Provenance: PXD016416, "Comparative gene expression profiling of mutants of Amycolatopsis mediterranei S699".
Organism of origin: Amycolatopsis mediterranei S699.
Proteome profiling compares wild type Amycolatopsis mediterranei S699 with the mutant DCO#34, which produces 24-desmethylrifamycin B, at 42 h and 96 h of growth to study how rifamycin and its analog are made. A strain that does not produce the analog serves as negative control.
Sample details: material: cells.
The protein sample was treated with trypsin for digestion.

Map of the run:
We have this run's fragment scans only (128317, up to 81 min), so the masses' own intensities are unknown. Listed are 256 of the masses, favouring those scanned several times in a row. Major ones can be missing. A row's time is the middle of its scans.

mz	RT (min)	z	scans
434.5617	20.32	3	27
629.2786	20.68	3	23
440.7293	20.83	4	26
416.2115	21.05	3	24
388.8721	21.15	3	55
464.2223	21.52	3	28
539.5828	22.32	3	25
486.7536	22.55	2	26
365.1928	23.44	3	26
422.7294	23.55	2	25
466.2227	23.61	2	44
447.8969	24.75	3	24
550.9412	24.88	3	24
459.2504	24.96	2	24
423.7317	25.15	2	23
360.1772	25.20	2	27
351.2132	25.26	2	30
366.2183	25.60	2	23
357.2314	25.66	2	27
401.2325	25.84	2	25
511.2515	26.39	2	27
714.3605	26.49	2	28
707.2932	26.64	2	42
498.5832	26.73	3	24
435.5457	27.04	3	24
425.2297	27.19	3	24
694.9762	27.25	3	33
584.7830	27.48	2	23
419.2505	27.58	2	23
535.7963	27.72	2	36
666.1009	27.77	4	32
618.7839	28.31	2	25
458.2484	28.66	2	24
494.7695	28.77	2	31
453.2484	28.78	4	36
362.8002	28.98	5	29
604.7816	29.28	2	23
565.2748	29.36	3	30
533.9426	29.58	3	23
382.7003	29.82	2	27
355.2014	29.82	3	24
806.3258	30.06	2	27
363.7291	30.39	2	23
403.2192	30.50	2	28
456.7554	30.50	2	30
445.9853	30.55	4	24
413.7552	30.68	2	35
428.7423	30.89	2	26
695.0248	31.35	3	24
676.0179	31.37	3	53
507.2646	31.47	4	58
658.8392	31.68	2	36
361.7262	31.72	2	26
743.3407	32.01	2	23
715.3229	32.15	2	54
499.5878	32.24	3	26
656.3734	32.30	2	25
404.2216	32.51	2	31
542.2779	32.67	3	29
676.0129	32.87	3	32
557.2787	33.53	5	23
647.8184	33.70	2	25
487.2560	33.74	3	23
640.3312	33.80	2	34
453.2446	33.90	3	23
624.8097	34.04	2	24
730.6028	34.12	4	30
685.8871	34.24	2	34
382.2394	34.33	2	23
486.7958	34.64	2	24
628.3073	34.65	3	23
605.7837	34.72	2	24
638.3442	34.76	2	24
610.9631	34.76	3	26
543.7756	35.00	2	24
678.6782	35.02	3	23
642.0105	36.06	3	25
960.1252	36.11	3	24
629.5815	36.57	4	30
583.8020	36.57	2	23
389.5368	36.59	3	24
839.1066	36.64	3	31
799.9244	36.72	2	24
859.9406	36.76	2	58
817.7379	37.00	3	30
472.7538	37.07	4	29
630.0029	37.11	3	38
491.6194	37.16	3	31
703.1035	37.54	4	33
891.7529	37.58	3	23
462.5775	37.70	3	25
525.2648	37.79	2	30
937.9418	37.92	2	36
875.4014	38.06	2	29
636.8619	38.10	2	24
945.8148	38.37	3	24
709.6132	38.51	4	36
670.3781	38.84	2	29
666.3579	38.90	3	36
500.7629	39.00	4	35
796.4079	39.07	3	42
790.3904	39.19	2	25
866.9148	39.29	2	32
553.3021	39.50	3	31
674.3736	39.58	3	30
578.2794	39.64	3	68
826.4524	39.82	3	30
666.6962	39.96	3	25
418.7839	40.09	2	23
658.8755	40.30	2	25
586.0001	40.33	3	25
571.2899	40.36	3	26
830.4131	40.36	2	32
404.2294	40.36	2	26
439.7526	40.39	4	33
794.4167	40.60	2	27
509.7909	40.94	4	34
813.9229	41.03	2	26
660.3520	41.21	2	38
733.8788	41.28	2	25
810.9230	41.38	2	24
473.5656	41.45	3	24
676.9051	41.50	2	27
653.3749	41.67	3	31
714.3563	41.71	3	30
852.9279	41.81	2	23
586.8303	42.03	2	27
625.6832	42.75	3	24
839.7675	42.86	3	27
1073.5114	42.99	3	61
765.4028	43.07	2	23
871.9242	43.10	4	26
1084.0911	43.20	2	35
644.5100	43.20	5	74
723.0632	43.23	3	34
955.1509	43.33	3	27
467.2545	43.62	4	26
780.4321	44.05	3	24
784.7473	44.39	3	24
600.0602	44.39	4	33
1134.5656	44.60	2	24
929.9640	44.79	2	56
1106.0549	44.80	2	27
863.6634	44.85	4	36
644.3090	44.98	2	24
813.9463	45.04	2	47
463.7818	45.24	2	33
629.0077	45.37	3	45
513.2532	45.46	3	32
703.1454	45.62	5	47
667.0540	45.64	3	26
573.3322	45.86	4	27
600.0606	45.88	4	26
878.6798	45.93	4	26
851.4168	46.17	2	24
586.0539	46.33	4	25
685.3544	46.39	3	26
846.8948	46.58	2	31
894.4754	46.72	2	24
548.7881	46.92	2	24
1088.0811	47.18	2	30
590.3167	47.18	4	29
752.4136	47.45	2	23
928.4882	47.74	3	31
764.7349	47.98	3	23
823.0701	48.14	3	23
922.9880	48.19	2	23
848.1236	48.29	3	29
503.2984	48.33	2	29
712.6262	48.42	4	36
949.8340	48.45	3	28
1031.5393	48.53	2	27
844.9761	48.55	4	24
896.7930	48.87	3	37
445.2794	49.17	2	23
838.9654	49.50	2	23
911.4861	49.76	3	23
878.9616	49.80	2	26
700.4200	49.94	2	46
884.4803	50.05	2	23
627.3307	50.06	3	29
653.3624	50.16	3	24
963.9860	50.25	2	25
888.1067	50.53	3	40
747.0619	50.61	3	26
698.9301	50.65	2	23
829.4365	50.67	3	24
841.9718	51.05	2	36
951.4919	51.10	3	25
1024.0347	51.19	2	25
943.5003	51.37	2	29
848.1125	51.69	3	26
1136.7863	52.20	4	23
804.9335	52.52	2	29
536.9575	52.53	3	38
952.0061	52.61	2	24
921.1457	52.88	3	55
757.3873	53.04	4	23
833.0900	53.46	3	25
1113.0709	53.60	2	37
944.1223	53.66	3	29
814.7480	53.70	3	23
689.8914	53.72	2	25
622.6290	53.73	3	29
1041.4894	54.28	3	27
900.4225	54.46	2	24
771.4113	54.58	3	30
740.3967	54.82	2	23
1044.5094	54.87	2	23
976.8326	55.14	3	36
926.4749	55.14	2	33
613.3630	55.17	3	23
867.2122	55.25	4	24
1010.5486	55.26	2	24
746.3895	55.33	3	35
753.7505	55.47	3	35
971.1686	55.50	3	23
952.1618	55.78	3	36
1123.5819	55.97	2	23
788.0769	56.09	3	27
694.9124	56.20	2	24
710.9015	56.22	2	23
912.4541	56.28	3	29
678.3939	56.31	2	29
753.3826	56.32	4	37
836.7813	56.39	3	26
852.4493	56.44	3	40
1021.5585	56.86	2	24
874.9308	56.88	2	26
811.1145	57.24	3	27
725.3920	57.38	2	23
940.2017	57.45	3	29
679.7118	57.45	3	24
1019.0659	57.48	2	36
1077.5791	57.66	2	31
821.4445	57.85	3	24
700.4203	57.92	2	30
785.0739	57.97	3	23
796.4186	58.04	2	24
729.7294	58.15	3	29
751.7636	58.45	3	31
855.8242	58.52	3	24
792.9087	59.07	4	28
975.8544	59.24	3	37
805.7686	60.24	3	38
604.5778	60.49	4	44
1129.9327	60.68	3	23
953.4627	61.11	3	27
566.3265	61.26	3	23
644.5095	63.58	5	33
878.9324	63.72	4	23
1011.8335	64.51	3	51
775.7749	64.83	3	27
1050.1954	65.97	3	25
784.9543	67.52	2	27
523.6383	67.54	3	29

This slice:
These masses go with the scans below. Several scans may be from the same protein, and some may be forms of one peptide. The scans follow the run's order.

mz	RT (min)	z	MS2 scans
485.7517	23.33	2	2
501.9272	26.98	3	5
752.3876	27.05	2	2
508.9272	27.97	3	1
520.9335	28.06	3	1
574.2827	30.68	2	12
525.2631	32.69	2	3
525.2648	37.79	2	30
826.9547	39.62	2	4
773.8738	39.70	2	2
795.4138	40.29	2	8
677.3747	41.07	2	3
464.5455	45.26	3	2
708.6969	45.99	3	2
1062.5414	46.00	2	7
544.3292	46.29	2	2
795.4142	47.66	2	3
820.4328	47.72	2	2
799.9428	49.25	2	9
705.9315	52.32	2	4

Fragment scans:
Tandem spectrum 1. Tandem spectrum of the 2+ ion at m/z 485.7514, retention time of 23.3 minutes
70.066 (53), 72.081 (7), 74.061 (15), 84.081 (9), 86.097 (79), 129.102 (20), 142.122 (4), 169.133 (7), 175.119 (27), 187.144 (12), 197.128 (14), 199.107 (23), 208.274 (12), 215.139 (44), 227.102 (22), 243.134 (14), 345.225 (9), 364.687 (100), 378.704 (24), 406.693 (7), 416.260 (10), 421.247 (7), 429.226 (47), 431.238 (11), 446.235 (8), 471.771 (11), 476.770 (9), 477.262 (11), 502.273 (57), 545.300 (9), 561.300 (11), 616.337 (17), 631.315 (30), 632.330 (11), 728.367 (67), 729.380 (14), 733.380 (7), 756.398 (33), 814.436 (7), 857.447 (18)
Proposed peptide: LEPEAAQGR (99%)
Peak identities:
ion	m/z
y1	175.12
y4	431.24
y5	502.27
y6	631.32
y7	728.37
y7++	364.69
b2	243.13
a2	215.14
internal EP-CO	199.11
internal EP	227.10
P immonium	70.07
L/I immonium	86.10

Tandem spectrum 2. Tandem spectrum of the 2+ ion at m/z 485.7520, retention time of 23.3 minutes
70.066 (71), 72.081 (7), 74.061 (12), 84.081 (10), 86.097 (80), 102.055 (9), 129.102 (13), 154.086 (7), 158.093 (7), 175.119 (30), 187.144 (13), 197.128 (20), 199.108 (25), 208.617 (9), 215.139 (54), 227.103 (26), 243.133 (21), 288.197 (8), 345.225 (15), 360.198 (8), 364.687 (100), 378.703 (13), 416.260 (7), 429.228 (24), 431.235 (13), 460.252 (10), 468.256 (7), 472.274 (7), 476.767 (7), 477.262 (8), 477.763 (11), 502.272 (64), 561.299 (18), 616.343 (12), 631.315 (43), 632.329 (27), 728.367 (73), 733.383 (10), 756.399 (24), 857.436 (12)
The same precursor as scan 1 and at about the same time. Recurring here: that scan's b2, y1, y4, y5, y6, y7 and y7++.
Proposed peptide: LEPEAAQGR (99%)
Peak identities:
ion	m/z
y1	175.12
y3	360.20
y4	431.24
y5	502.27
y6	631.32
y7	728.37
y7++	364.69
b2	243.13
y1-NH3	158.09
a2	215.14
internal EP-CO	199.11
internal EP	227.10
P immonium	70.07
L/I immonium	86.10
E immonium	102.06

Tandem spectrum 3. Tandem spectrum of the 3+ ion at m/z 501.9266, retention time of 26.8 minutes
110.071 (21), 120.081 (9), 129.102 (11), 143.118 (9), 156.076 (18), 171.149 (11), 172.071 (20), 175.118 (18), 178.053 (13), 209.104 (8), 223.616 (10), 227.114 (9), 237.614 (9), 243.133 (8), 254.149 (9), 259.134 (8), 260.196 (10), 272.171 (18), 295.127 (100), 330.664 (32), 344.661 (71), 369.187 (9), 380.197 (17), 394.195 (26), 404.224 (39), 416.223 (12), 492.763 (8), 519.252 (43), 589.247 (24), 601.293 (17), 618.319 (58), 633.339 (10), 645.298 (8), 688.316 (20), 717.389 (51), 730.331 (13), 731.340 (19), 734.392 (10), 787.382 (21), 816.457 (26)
Proposed peptide: HAQHDVVVVDTAGR (99%)
Peak identities:
ion	m/z
y1	175.12
y4	404.22
y5	519.25
y6	618.32
y7	717.39
y8	816.46
b2	209.10
b4++	237.61
b5	589.25
b5++	295.13
b6	688.32
b6++	344.66
b7	787.38
b7++	394.20
H immonium	110.07

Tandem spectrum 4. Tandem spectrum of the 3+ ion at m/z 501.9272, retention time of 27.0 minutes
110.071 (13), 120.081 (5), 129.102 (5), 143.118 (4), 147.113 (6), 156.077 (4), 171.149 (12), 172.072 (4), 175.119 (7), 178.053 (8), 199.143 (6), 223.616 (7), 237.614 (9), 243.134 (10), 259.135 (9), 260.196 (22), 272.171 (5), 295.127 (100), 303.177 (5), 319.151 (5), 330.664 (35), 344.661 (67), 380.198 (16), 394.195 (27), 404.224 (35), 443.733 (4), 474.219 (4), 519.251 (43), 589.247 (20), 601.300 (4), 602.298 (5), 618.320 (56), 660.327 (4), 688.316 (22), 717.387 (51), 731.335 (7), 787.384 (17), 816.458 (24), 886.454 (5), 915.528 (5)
Same precursor as scan 3 and at about the same time. Shared peaks include scan 3's b7, b7++, y1, y4, y5, y6, y7 and y8.
Proposed peptide: HAQHDVVVVDTAGR (99%)
Peak identities:
ion	m/z
y1	175.12
y3	303.18
y4	404.22
y5	519.25
y6	618.32
y7	717.39
y8	816.46
y9	915.53
b4	474.22
b4++	237.61
b5	589.25
b5++	295.13
b6	688.32
b6++	344.66
b7	787.38
b7++	394.20
b8	886.45
b8++	443.73
b11++	601.30
b3-H2O	319.15
internal VV-CO	171.15
internal VV	199.14
H immonium	110.07

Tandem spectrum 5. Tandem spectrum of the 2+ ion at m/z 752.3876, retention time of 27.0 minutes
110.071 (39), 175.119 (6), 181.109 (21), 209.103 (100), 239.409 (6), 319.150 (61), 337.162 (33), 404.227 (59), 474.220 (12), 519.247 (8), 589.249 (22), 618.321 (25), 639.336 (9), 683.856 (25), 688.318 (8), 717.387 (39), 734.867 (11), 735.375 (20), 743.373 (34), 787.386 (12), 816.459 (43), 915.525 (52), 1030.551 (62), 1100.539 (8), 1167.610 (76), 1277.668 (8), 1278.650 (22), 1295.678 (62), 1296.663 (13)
Same neutral mass as scan 4, at another charge and at about the same time. Recurring here: that scan's b7, y1, y4, y5, y6, y7, y8 and y9.
Proposed peptide: HAQHDVVVVDTAGR (99%)
Peak identities:
ion	m/z
y1	175.12
y4	404.23
y5	519.25
y6	618.32
y7	717.39
y8	816.46
y9	915.53
y10	1030.55
y11	1167.61
y12	1295.68
y13++	683.86
b2	209.10
b3	337.16
b4	474.22
b5	589.25
b6	688.32
b7	787.39
b10	1100.54
y12-H2O	1277.67
y12-NH3	1278.65
y12-H2O++	639.34
b3-H2O	319.15
a2	181.11
p-H2O++	743.37
H immonium	110.07

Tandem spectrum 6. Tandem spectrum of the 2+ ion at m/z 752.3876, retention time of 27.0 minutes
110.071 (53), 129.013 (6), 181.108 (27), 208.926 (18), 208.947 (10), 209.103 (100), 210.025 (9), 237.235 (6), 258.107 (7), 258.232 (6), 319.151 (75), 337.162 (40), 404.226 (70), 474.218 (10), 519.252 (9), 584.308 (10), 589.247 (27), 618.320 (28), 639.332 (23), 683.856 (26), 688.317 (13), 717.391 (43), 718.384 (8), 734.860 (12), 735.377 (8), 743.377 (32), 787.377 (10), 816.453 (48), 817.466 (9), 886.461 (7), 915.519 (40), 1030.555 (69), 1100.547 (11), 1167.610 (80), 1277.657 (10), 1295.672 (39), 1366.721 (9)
Same precursor as scan 5 and at about the same time. Shared peaks include that scan's y6, y7, y8, y9, y10, y11, y12 and y13++.
Proposed peptide: HAQHDVVVVDTAGR (99%)
Peak identities:
ion	m/z
y4	404.23
y5	519.25
y6	618.32
y7	717.39
y8	816.45
y9	915.52
y10	1030.56
y11	1167.61
y11++	584.31
y12	1295.67
y13	1366.72
y13++	683.86
b2	209.10
b3	337.16
b4	474.22
b5	589.25
b6	688.32
b7	787.38
b8	886.46
b10	1100.55
y12-H2O	1277.66
y12-H2O++	639.33
b3-H2O	319.15
a2	181.11
p-H2O++	743.38
H immonium	110.07

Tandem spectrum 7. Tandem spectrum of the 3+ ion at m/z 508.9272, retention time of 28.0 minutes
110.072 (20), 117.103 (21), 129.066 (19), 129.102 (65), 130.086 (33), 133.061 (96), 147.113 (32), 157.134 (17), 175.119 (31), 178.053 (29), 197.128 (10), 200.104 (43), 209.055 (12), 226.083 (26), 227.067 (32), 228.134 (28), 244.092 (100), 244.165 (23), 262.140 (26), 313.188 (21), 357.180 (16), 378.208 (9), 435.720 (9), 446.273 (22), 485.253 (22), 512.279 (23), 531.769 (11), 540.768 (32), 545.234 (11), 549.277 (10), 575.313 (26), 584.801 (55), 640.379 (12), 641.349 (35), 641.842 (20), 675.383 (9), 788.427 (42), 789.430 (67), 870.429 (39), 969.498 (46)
Proposed peptide: DQLAQVDDKHLDK (99%)
Peak identities:
ion	m/z
y1	147.11
y2	262.14
y4	512.28
y5	640.38
y6++	378.21
y7	870.43
y7++	435.72
y8	969.50
y8++	485.25
y9++	549.28
y10++	584.80
y11++	641.35
b2	244.09
b3	357.18
y1-H2O	129.10
y1-NH3	130.09
y9-NH3++	540.77
b2-H2O	226.08
b2-NH3	227.07
internal AQ	200.10
internal QV	228.13
internal QLA	313.19
H immonium	110.07

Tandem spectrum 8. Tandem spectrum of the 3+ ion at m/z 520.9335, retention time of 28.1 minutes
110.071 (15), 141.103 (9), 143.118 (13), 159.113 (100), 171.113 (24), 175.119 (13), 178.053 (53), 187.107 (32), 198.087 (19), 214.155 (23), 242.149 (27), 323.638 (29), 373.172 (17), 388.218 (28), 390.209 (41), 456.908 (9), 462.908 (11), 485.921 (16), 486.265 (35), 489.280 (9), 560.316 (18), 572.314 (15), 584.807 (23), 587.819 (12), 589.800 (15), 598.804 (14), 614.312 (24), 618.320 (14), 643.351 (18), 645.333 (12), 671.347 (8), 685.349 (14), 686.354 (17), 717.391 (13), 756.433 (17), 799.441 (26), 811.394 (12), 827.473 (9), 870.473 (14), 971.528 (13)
Proposed peptide: HAQH(cam)DVVVVDTAGR (10%); alternatively H(cam)AQHDVVVVDTAGR (10%); alternatively HAQHD(cam)VVVVDTAGR (10%); alternatively (cam)-HAQHDVVVVDTAGR (5%)
Positional isomers that this scan does not fully resolve.
Peak identities, assuming the first:
ion	m/z
y1	175.12
y6	618.32
y7	717.39
b5++	323.64
b6++	373.17
H immonium	110.07

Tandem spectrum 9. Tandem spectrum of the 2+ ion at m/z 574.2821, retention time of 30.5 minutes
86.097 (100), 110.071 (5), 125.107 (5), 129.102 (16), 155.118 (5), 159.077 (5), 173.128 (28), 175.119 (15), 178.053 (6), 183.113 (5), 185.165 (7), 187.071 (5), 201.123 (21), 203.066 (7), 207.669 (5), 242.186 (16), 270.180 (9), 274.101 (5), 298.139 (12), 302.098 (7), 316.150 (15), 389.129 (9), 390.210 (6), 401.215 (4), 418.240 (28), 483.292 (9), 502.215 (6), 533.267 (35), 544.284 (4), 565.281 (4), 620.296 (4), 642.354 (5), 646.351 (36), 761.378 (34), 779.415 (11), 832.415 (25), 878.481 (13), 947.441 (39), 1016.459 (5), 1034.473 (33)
Proposed peptide: LSDADIDATAR (99%)
Peak identities:
ion	m/z
y1	175.12
y4	418.24
y5	533.27
y6	646.35
y7	761.38
y8	832.42
y9	947.44
y10	1034.47
b2	201.12
b3	316.15
b5	502.22
y4-NH3	401.22
y10-H2O	1016.46
b2-H2O	183.11
b3-H2O	298.14
a2	173.13
p-H2O++	565.28
internal DA-CO	159.08
internal DA	187.07
internal SD	203.07
internal SDA	274.10
internal DAD	302.10
internal SDAD	389.13
L/I immonium	86.10

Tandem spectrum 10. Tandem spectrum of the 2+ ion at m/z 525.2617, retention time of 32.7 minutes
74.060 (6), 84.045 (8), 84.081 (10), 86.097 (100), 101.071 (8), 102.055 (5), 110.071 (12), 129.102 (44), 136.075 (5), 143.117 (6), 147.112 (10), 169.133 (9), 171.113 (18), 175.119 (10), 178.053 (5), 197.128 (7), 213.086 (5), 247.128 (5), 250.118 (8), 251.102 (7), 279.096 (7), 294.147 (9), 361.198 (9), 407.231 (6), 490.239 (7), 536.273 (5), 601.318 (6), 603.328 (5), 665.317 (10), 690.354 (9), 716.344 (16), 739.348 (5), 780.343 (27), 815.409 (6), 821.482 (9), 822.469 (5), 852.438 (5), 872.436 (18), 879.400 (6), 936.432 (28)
Proposed peptide: LGVDEELM(ox)K (99%)
Peak identities:
ion	m/z
y1	147.11
y2	294.15
y3	407.23
y4	536.27
y5	665.32
y6	780.34
y8	936.43
b2	171.11
y1-H2O	129.10
y5-CH4SO	601.32
y6-CH4SO	716.34
y7-CH4SO	815.41
y8-CH4SO	872.44
a2	143.12
E-H2O immonium	84.05
K-NH3 immonium	84.08
L/I immonium	86.10
E immonium	102.06

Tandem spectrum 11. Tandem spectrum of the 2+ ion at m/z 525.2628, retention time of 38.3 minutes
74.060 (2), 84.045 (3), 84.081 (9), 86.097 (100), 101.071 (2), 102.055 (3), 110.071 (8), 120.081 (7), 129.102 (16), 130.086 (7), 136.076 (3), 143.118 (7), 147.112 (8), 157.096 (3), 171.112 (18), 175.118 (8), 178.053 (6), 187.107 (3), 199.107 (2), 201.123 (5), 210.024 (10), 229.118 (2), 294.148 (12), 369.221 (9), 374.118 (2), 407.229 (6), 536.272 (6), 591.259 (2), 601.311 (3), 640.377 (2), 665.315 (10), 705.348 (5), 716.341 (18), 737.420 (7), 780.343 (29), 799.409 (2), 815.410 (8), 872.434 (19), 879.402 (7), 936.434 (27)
The same precursor as scan 10, but 6 min later. Shared peaks include scan 10's b2, y1, y2, y3, y4, y5, y6 and y8.
Proposed peptide: LGVDEELM(ox)K (99%)
Peak identities:
ion	m/z
y1	147.11
y2	294.15
y3	407.23
y4	536.27
y5	665.32
y6	780.34
y7	879.40
y8	936.43
b2	171.11
y1-H2O	129.10
y1-NH3	130.09
y6-CH4SO	716.34
y7-CH4SO	815.41
y8-CH4SO	872.43
a2	143.12
internal GV	157.10
internal DEE	374.12
E-H2O immonium	84.05
K-NH3 immonium	84.08
L/I immonium	86.10
E immonium	102.06

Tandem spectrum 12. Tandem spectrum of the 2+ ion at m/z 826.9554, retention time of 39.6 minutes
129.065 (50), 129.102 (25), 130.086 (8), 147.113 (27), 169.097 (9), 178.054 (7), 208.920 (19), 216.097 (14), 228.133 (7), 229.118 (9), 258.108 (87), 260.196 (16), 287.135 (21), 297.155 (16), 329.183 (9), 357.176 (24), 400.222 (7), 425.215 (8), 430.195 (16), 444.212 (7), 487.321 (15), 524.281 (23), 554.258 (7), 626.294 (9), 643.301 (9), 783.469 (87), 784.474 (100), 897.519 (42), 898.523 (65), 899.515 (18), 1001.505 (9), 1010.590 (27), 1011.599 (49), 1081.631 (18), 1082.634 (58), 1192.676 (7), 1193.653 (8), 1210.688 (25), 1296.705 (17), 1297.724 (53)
Proposed peptide: GAEVSQALNPAQQVIK (99%)
Peak identities:
ion	m/z
y1	147.11
y2	260.20
y4	487.32
y7	783.47
y8	897.52
y9	1010.59
y10	1081.63
y12	1296.71
b2	129.07
b3	258.11
b4	357.18
b5	444.21
b7	643.30
y1-H2O	129.10
y1-NH3	130.09
y11-NH3	1192.68
b6-H2O	554.26
a4	329.18
internal PA	169.10
internal SQ	216.10
internal LN	228.13
internal EV	229.12
internal SQA	287.14
internal PAQ	297.16
internal PAQQ	425.22
internal PAQQV	524.28

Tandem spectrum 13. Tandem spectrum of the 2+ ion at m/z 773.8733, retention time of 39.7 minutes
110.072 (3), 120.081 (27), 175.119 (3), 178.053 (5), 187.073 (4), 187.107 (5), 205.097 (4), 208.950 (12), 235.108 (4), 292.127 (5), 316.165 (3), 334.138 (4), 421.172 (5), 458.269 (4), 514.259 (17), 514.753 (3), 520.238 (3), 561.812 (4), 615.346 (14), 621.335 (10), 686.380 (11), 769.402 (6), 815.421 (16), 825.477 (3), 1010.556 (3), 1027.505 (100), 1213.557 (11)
Proposed peptide: VSFGEPDEAPETLR (99%)
Peak identities:
ion	m/z
y1	175.12
y5	615.35
y6	686.38
y7	815.42
y9	1027.51
y9++	514.26
y11	1213.56
b2	187.11
b5	520.24
b3-H2O	316.17
internal GE	187.07
internal FG	205.10
internal SF	235.11
internal SFG	292.13
internal FGE	334.14
internal SFGE	421.17
F immonium	120.08

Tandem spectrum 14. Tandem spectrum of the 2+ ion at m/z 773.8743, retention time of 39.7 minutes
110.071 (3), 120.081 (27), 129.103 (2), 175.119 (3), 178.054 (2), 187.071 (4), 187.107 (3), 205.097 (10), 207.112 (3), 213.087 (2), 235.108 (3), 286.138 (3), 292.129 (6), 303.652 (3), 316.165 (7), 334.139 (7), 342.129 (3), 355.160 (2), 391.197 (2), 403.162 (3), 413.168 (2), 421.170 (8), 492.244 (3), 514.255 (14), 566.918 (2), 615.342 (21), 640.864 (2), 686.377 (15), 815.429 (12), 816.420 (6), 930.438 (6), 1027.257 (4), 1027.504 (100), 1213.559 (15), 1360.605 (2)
The same precursor as scan 13 and at about the same time. Shared peaks include that scan's b2, y1, y5, y6, y7, y9, y9++ and y11.
Proposed peptide: VSFGEPDEAPETLR (99%)
Peak identities:
ion	m/z
y1	175.12
y5	615.34
y6	686.38
y7	815.43
y8	930.44
y9	1027.50
y9++	514.26
y11	1213.56
b2	187.11
b4	391.20
b3-H2O	316.17
internal GE	187.07
internal FG	205.10
internal SF-CO	207.11
internal PD	213.09
internal SF	235.11
internal SFG	292.13
internal FGE	334.14
internal EPD	342.13
internal PDEA	413.17
internal SFGE	421.17
F immonium	120.08

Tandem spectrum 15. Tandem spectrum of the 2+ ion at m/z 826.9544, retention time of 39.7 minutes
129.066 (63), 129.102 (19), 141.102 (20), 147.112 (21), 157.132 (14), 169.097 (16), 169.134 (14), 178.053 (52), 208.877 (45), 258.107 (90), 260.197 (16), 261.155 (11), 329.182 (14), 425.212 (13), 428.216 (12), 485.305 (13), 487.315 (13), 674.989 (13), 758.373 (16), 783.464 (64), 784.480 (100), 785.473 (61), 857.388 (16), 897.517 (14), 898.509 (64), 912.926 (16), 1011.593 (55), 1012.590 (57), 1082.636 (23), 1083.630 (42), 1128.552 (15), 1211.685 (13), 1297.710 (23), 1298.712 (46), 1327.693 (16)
Same precursor as scan 12 and at about the same time. The peaks in common include that scan's b2, b3, y1, y2, y7 and y8.
Proposed peptide: GAEVSQALNPAQQVIK (90%)
Peak identities:
ion	m/z
y1	147.11
y2	260.20
y7	783.46
y8	897.52
b2	129.07
b3	258.11
y1-H2O	129.10
internal PAQQ	425.21

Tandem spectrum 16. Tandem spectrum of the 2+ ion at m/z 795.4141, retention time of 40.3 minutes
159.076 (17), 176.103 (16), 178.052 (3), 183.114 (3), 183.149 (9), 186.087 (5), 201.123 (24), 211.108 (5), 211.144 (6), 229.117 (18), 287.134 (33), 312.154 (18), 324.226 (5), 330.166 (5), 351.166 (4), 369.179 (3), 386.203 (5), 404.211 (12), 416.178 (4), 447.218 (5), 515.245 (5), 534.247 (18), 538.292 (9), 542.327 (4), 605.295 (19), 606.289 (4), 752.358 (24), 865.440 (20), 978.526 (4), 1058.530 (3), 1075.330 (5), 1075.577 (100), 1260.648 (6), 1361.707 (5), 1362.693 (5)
Proposed peptide: EVTGQPILFASNGEK (99%)
Peak identities:
ion	m/z
y4	447.22
y5	534.25
y6	605.30
y7	752.36
y8	865.44
y9	978.53
y10	1075.58
y10++	538.29
y12	1260.65
y13	1361.71
b2	229.12
b3	330.17
b5	515.25
b2-H2O	211.11
b3-H2O	312.15
b4-H2O	369.18
a2	201.12
internal TG	159.08
internal PI-CO	183.15
internal GQ	186.09
internal PI	211.14
internal TGQ	287.13
internal PIL	324.23
internal VTGQ	386.20

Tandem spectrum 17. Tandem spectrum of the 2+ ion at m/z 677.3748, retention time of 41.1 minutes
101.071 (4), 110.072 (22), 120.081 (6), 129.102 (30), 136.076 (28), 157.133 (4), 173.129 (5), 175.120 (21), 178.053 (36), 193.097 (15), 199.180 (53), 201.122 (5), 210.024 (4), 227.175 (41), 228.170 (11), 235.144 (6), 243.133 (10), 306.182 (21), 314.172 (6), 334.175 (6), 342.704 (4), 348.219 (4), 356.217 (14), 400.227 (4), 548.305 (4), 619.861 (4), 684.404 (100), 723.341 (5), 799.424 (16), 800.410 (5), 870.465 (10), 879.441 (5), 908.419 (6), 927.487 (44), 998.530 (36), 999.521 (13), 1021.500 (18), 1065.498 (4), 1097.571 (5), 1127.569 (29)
Proposed peptide: LLEAGADPEAIVR (99%)
Peak identities:
ion	m/z
y1	175.12
y6	684.40
y6++	342.70
y7	799.42
y8	870.47
y9	927.49
y10	998.53
y11	1127.57
b2	227.18
b3	356.22
a2	199.18
internal LE	243.13
internal LEA	314.17

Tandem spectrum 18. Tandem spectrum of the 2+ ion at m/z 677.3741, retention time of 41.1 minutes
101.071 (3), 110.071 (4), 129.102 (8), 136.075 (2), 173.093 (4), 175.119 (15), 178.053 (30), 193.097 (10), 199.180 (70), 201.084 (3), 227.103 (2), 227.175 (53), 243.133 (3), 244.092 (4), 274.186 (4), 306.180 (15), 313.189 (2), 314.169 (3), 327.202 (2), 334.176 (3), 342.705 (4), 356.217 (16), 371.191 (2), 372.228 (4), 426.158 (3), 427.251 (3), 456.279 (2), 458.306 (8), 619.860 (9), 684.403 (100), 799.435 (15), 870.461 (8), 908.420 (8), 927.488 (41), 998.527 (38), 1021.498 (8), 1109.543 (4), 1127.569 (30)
Same precursor as scan 17 and at about the same time. Shared peaks include that scan's y1, y6, y6++, y7, y8, y9, y10 and y11.
Proposed peptide: LLEAGADPEAIVR (99%)
Peak identities:
ion	m/z
y1	175.12
y2	274.19
y4	458.31
y6	684.40
y6++	342.71
y7	799.44
y8	870.46
y9	927.49
y10	998.53
y11	1127.57
b2	227.18
b3	356.22
b4	427.25
y11-H2O	1109.54
a2	199.18
internal PE	227.10
internal LE	243.13
internal GAD	244.09
internal LEA	314.17
internal LEAG	371.19

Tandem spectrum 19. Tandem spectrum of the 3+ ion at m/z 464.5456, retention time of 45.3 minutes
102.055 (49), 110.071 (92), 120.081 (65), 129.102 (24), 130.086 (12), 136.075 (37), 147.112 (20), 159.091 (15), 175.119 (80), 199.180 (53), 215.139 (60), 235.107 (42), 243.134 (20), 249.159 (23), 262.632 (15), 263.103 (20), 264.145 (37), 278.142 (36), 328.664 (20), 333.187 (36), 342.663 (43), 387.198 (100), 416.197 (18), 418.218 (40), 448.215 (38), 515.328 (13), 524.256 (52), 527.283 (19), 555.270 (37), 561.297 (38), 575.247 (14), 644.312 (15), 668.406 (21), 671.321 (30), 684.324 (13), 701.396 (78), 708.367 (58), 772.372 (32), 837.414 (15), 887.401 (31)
Proposed peptide: LEDFDTFHPDR (99%)
Peak identities:
ion	m/z
y1	175.12
y3	387.20
y4	524.26
y4++	262.63
y5	671.32
y6	772.37
y7	887.40
y9++	575.25
b2	243.13
a2	215.14
internal DF-CO	235.11
internal DF	263.10
E immonium	102.06
H immonium	110.07
F immonium	120.08
Likely co-fragmented peptide: RFNHEFLDSAR/3 at m/z 464.57, with y3 333.19, b3 418.22, y4 448.22, y5 561.30, b5 684.32, y6 708.37

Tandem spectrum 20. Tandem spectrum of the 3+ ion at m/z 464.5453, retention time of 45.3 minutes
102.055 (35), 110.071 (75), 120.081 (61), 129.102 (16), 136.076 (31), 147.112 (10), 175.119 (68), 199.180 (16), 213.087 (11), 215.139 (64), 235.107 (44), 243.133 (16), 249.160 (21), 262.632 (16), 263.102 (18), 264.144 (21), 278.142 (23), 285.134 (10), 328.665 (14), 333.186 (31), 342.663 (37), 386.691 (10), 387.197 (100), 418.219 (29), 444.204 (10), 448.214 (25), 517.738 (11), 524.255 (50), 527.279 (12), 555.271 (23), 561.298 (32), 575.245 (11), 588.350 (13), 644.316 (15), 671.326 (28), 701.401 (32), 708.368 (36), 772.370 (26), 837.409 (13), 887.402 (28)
Same precursor as scan 19 and at about the same time. Recurring here: that scan's y1, y3, y4, y4++, y5, y6, y7 and y9++.
Proposed peptide: LEDFDTFHPDR (99%)
Peak identities:
ion	m/z
y1	175.12
y3	387.20
y4	524.26
y4++	262.63
y5	671.33
y6	772.37
y6++	386.69
y7	887.40
y7++	444.20
y8++	517.74
y9++	575.25
b2	243.13
a2	215.14
internal PD	213.09
internal DF-CO	235.11
internal DF	263.10
internal FH	285.13
E immonium	102.06
H immonium	110.07
F immonium	120.08
Likely co-fragmented peptide: RFNHEFLDSAR/3 at m/z 464.57, with y3 333.19, b3 418.22, y4 448.21, y5 561.30, y6 708.37, y7 837.41

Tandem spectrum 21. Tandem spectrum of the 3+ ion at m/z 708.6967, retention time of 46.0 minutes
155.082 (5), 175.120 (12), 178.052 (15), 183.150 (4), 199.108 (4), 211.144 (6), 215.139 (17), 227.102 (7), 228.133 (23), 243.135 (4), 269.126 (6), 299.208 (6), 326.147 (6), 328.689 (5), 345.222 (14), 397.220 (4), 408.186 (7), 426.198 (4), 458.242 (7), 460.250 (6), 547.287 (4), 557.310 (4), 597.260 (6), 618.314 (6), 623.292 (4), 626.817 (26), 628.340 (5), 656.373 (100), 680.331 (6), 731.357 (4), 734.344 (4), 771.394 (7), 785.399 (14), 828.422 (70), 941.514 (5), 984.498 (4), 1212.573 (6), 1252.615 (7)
Proposed peptide: AGVVTFAPEPGNGVGDPVDVAR (90%)
Peak identities:
ion	m/z
y1	175.12
y3	345.22
y4	460.25
y6	656.37
y6++	328.69
y7	771.39
y8	828.42
y10	984.50
y13	1252.62
y13++	626.82
b3	228.13
y13-NH3++	618.31
y15-NH3++	731.36
b6-H2O	557.31
b7-H2O	628.34
internal PG	155.08
internal PE-CO	199.11
internal PE	227.10
internal PGN	269.13
internal PGNG	326.15

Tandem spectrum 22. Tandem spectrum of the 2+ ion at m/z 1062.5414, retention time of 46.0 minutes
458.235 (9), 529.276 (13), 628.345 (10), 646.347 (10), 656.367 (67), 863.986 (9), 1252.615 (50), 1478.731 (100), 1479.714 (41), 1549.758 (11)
Proposed peptide: AGVVTFAPEPGNGVGDPVDVAR (60%)
Peak identities:
ion	m/z
y6	656.37
y13	1252.62
y15	1478.73
y16	1549.76
b7	646.35
b7-H2O	628.35

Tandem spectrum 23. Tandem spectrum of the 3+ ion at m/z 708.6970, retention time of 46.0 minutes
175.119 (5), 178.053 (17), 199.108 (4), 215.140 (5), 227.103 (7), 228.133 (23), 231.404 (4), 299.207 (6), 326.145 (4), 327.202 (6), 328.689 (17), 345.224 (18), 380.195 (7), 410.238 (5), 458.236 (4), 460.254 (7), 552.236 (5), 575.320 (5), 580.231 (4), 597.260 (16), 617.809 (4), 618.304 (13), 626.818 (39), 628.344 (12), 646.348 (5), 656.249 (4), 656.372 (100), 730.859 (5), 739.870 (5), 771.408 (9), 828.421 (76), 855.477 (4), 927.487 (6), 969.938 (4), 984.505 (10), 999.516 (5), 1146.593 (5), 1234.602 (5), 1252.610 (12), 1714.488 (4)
Same precursor as scan 21 and at about the same time. Shared peaks include scan 21's y4, y6, y6++, y7, y8, y10, y13 and y13++.
Proposed peptide: AGVVTFAPEPGNGVGDPVDVAR (99%)
Peak identities:
ion	m/z
y1	175.12
y3	345.22
y4	460.25
y6	656.37
y6++	328.69
y7	771.41
y8	828.42
y9	927.49
y10	984.51
y13	1252.61
y13++	626.82
y15++	739.87
b3	228.13
b4	327.20
b6	575.32
b7	646.35
y13-H2O	1234.60
y13-H2O++	617.81
y13-NH3++	618.30
y15-H2O++	730.86
b5-H2O	410.24
b7-H2O	628.34
a4	299.21
internal PE-CO	199.11
internal PE	227.10
internal PGNG	326.15

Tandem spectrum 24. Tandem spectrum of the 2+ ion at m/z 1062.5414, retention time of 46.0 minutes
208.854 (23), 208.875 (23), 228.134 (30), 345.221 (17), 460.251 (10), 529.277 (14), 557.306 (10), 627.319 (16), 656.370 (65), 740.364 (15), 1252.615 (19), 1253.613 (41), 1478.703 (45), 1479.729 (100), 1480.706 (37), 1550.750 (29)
Same neutral mass as scan 21, in a different charge state and at about the same time. Shared peaks include scan 21's b3, y3, y4, y6 and y13.
Proposed peptide: AGVVTFAPEPGNGVGDPVDVAR (90%)
Peak identities:
ion	m/z
y3	345.22
y4	460.25
y6	656.37
y13	1252.62
y15	1478.70
b3	228.13
b6-H2O	557.31

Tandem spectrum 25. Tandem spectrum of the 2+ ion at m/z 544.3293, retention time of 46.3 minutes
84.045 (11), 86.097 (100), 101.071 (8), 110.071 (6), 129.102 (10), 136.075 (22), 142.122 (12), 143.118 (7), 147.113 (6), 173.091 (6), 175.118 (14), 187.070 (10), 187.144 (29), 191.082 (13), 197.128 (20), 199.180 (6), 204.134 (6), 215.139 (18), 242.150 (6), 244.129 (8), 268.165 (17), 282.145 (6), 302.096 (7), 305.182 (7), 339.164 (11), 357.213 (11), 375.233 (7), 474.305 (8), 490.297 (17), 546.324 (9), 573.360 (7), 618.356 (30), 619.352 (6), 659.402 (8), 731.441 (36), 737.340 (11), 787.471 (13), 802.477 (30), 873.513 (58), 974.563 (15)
Proposed peptide: LTAALQTLTR (99%)
Peak identities:
ion	m/z
y1	175.12
y4	490.30
y5	618.36
y6	731.44
y7	802.48
y8	873.51
y9	974.56
b2	215.14
b4	357.21
b2-H2O	197.13
b3-H2O	268.17
a2	187.14
internal TA	173.09
internal LQ	242.15
internal TAA	244.13
Q-NH3 immonium	84.05
L/I immonium	86.10
Q immonium	101.07

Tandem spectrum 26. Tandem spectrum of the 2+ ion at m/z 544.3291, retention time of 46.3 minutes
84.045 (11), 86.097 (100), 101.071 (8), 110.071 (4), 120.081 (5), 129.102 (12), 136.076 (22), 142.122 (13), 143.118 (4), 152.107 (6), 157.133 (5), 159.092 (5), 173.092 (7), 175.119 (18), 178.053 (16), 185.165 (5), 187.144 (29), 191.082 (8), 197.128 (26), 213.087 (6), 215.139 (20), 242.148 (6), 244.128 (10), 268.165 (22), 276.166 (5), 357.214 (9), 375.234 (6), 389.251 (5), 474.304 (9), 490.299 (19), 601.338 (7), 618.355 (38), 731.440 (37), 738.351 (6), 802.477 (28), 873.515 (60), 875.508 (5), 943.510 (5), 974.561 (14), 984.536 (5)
The same precursor as scan 25 and at about the same time. Shared peaks include that scan's b4, y1, y4, y5, y6, y7, y8 and y9.
Proposed peptide: LTAALQTLTR (99%)
Peak identities:
ion	m/z
y1	175.12
y2	276.17
y3	389.25
y4	490.30
y5	618.36
y6	731.44
y7	802.48
y8	873.52
y9	974.56
b2	215.14
b4	357.21
b2-H2O	197.13
b3-H2O	268.17
a2	187.14
internal TA	173.09
internal LQ	242.15
internal TAA	244.13
Q-NH3 immonium	84.05
L/I immonium	86.10
Q immonium	101.07

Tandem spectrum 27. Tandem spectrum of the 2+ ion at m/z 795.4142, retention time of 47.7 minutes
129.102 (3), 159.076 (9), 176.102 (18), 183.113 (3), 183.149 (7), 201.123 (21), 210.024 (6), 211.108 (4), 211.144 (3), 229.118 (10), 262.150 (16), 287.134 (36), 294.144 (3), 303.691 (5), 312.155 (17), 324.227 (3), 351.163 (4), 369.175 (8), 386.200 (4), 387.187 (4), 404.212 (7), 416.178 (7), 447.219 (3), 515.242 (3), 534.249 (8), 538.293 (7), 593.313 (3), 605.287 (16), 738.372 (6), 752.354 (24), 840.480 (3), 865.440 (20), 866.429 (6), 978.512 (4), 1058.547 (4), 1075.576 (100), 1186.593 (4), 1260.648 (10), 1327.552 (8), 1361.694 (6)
The same precursor as scan 16, but 7 min later. Shared peaks include scan 16's y6, y7, y8, y9, y10, y10++, y12 and y13.
Proposed peptide: EVTGQPILFASNGEK (99%)
Peak identities:
ion	m/z
y4	447.22
y5	534.25
y6	605.29
y7	752.35
y8	865.44
y9	978.51
y10	1075.58
y10++	538.29
y12	1260.65
y13	1361.69
b2	229.12
b4	387.19
b5	515.24
y1-H2O	129.10
y10-NH3	1058.55
y11-NH3	1186.59
y11-H2O++	593.31
b2-H2O	211.11
b3-H2O	312.16
b4-H2O	369.18
a2	201.12
internal TG	159.08
internal PI-CO	183.15
internal PI	211.14
internal TGQ	287.13
internal PIL	324.23
internal VTGQ	386.20

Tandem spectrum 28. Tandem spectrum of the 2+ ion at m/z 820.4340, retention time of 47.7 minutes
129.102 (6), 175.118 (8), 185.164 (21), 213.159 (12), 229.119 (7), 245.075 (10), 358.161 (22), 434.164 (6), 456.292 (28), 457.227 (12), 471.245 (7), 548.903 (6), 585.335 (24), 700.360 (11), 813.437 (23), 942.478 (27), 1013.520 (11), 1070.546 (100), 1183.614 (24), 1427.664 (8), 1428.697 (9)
Proposed peptide: VLDELGAELDEPIAR (99%)
Peak identities:
ion	m/z
y1	175.12
y4	456.29
y5	585.34
y6	700.36
y7	813.44
y8	942.48
y9	1013.52
y10	1070.55
y11	1183.61
b2	213.16
b4	457.23
a2	185.16
internal LD	229.12
internal DE	245.08
internal LDE	358.16
internal LDEL	471.25

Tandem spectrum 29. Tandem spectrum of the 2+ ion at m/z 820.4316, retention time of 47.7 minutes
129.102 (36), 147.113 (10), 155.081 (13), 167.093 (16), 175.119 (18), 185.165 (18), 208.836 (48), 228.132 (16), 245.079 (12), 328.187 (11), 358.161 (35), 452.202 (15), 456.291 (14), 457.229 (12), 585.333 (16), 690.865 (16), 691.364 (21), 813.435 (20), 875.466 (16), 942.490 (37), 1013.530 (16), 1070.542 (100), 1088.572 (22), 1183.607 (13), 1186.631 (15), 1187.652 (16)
The same precursor as scan 28 and at about the same time. Recurring here: that scan's b4, y1, y4, y5, y7, y8, y9 and y10.
Proposed peptide: VLDELGAELDEPIAR (99%)
Peak identities:
ion	m/z
y1	175.12
y4	456.29
y5	585.33
y7	813.44
y8	942.49
y9	1013.53
y10	1070.54
b3	328.19
b4	457.23
a2	185.17
internal DE	245.08
internal LDE	358.16

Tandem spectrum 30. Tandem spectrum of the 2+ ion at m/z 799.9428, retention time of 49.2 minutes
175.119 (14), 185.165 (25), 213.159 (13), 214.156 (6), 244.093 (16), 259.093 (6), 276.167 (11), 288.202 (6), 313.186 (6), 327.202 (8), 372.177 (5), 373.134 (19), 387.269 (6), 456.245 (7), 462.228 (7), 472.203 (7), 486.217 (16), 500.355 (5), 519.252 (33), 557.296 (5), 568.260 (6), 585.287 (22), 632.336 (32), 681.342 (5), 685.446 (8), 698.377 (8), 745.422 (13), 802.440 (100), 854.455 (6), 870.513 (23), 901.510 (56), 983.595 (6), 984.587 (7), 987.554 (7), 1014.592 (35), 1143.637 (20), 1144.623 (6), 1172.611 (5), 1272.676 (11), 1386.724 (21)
Proposed peptide: IVNEELVGILGGETR (99%)
Peak identities:
ion	m/z
y1	175.12
y2	276.17
y4	462.23
y5	519.25
y6	632.34
y7	745.42
y8	802.44
y9	901.51
y10	1014.59
y11	1143.64
y12	1272.68
y13	1386.72
b2	213.16
b3	327.20
b4	456.25
b5	585.29
b6	698.38
b8	854.46
b5-NH3	568.26
b6-NH3	681.34
a2	185.17
a5	557.30
internal NE	244.09
internal EE	259.09
internal EEL	372.18
internal NEE	373.13
internal VNEE	472.20
internal NEEL	486.22
Likely co-fragmented peptide: APHLPFDSTSTEELGQNALVIR/3 at m/z 799.08, with y2 288.20, y3 387.27, y4 500.36, y8 870.51, y9 983.60

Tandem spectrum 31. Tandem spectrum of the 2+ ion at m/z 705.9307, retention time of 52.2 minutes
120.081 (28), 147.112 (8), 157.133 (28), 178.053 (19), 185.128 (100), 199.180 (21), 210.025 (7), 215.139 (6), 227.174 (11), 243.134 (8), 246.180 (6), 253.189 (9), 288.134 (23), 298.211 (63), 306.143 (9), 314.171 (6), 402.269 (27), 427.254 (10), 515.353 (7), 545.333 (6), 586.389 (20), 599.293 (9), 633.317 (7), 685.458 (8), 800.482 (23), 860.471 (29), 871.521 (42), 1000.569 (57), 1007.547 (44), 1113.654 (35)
Proposed peptide: IALLEADVALGVVK (99%)
Peak identities:
ion	m/z
y1	147.11
y2	246.18
y4	402.27
y5	515.35
y6	586.39
y7	685.46
y8	800.48
y9	871.52
y10	1000.57
y11	1113.65
b2	185.13
b3	298.21
a2	157.13
internal LL-CO	199.18
internal LE-CO	215.14
internal LL	227.17
internal LE	243.13
internal LEA	314.17
internal ALLE	427.25

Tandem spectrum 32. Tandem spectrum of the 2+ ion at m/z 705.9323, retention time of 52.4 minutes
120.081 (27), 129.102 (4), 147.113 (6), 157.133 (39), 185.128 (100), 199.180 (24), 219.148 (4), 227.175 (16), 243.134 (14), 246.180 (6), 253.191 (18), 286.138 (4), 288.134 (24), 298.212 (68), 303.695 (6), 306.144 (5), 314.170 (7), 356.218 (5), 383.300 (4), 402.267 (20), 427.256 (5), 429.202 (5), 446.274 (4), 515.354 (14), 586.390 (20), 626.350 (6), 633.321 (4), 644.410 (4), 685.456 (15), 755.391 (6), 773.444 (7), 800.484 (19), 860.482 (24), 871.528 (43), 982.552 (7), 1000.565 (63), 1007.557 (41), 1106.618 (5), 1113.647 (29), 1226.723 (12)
Same precursor as scan 31 and at about the same time. Shared peaks include scan 31's y4, y5, y6, y7, y8, y9, y10 and y11.
Proposed peptide: IALLEADVALGVVK (99%)
Peak identities:
ion	m/z
y1	147.11
y2	246.18
y4	402.27
y5	515.35
y6	586.39
y7	685.46
y8	800.48
y9	871.53
y10	1000.57
y11	1113.65
y12	1226.72
b2	185.13
b3	298.21
y1-H2O	129.10
y9-H2O++	427.26
y10-H2O	982.55
a2	157.13
internal LL-CO	199.18
internal LL	227.18
internal LE	243.13
internal ADV	286.14
internal LEA	314.17
internal LLE	356.22
Likely co-fragmented peptide: ASFVFSEVVTGLR/2 at m/z 706.38, with b3 306.14, y4 446.27, y6 644.41, y7 773.44, y8 860.48, y10 1106.62

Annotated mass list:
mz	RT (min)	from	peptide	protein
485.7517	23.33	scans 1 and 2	LEPEAAQGR	Phosphoesterase, RecJ-like protein (A0A9R0P279)
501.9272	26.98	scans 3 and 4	HAQHDVVVVDTAGR	ffh
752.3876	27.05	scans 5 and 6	HAQHDVVVVDTAGR	ffh
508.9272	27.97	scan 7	DQLAQVDDKHLDK	ffh
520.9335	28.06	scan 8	HAQH(cam)DVVVVDTAGR (only a guess)	ffh, if the peptide is right
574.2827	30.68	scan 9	LSDADIDATAR	ffh
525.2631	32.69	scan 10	LGVDEELM(ox)K	ffh
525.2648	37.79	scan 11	LGVDEELM(ox)K	ffh
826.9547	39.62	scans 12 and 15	GAEVSQALNPAQQVIK	ffh
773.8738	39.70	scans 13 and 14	VSFGEPDEAPETLR	Phosphoesterase, RecJ-like protein (A0A9R0P279)
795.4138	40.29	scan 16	EVTGQPILFASNGEK	ffh
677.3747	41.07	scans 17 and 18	LLEAGADPEAIVR	Phosphoesterase, RecJ-like protein (A0A9R0P279)
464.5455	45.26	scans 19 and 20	LEDFDTFHPDR	ffh
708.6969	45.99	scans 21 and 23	AGVVTFAPEPGNGVGDPVDVAR	ffh
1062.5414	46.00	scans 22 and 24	AGVVTFAPEPGNGVGDPVDVAR	ffh
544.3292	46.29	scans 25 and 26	LTAALQTLTR	ffh
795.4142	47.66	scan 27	EVTGQPILFASNGEK	ffh
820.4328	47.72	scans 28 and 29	VLDELGAELDEPIAR	Phosphoesterase, RecJ-like protein (A0A9R0P279)
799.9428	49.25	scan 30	IVNEELVGILGGETR	ffh
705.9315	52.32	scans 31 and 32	IALLEADVALGVVK	ffh

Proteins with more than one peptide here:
- Scans 1, 2, 13, 14, 17, 18, 28 and 29: 4 peptides of Phosphoesterase, RecJ-like protein (RAM_32450, A0A9R0P279). These scans cover residues 54-67, 144-158, 185-197 and 220-228 of its 329 residues.
- Scans 3, 4, 5, 6, 7, 9, 10, 11, 12, 15, 16, 19, 20, 21, 23, 24, 25, 26, 27, 30, 31 and 32: 11 peptides of Signal recognition particle protein (ffh, A0A9R0NTP4). These scans cover residues 9-18, 22-32, 36-49, 61-91, 154-175, 183-205, 266-291 and 363-375 of its 512 residues. Scans 8 and 22 may belong here too.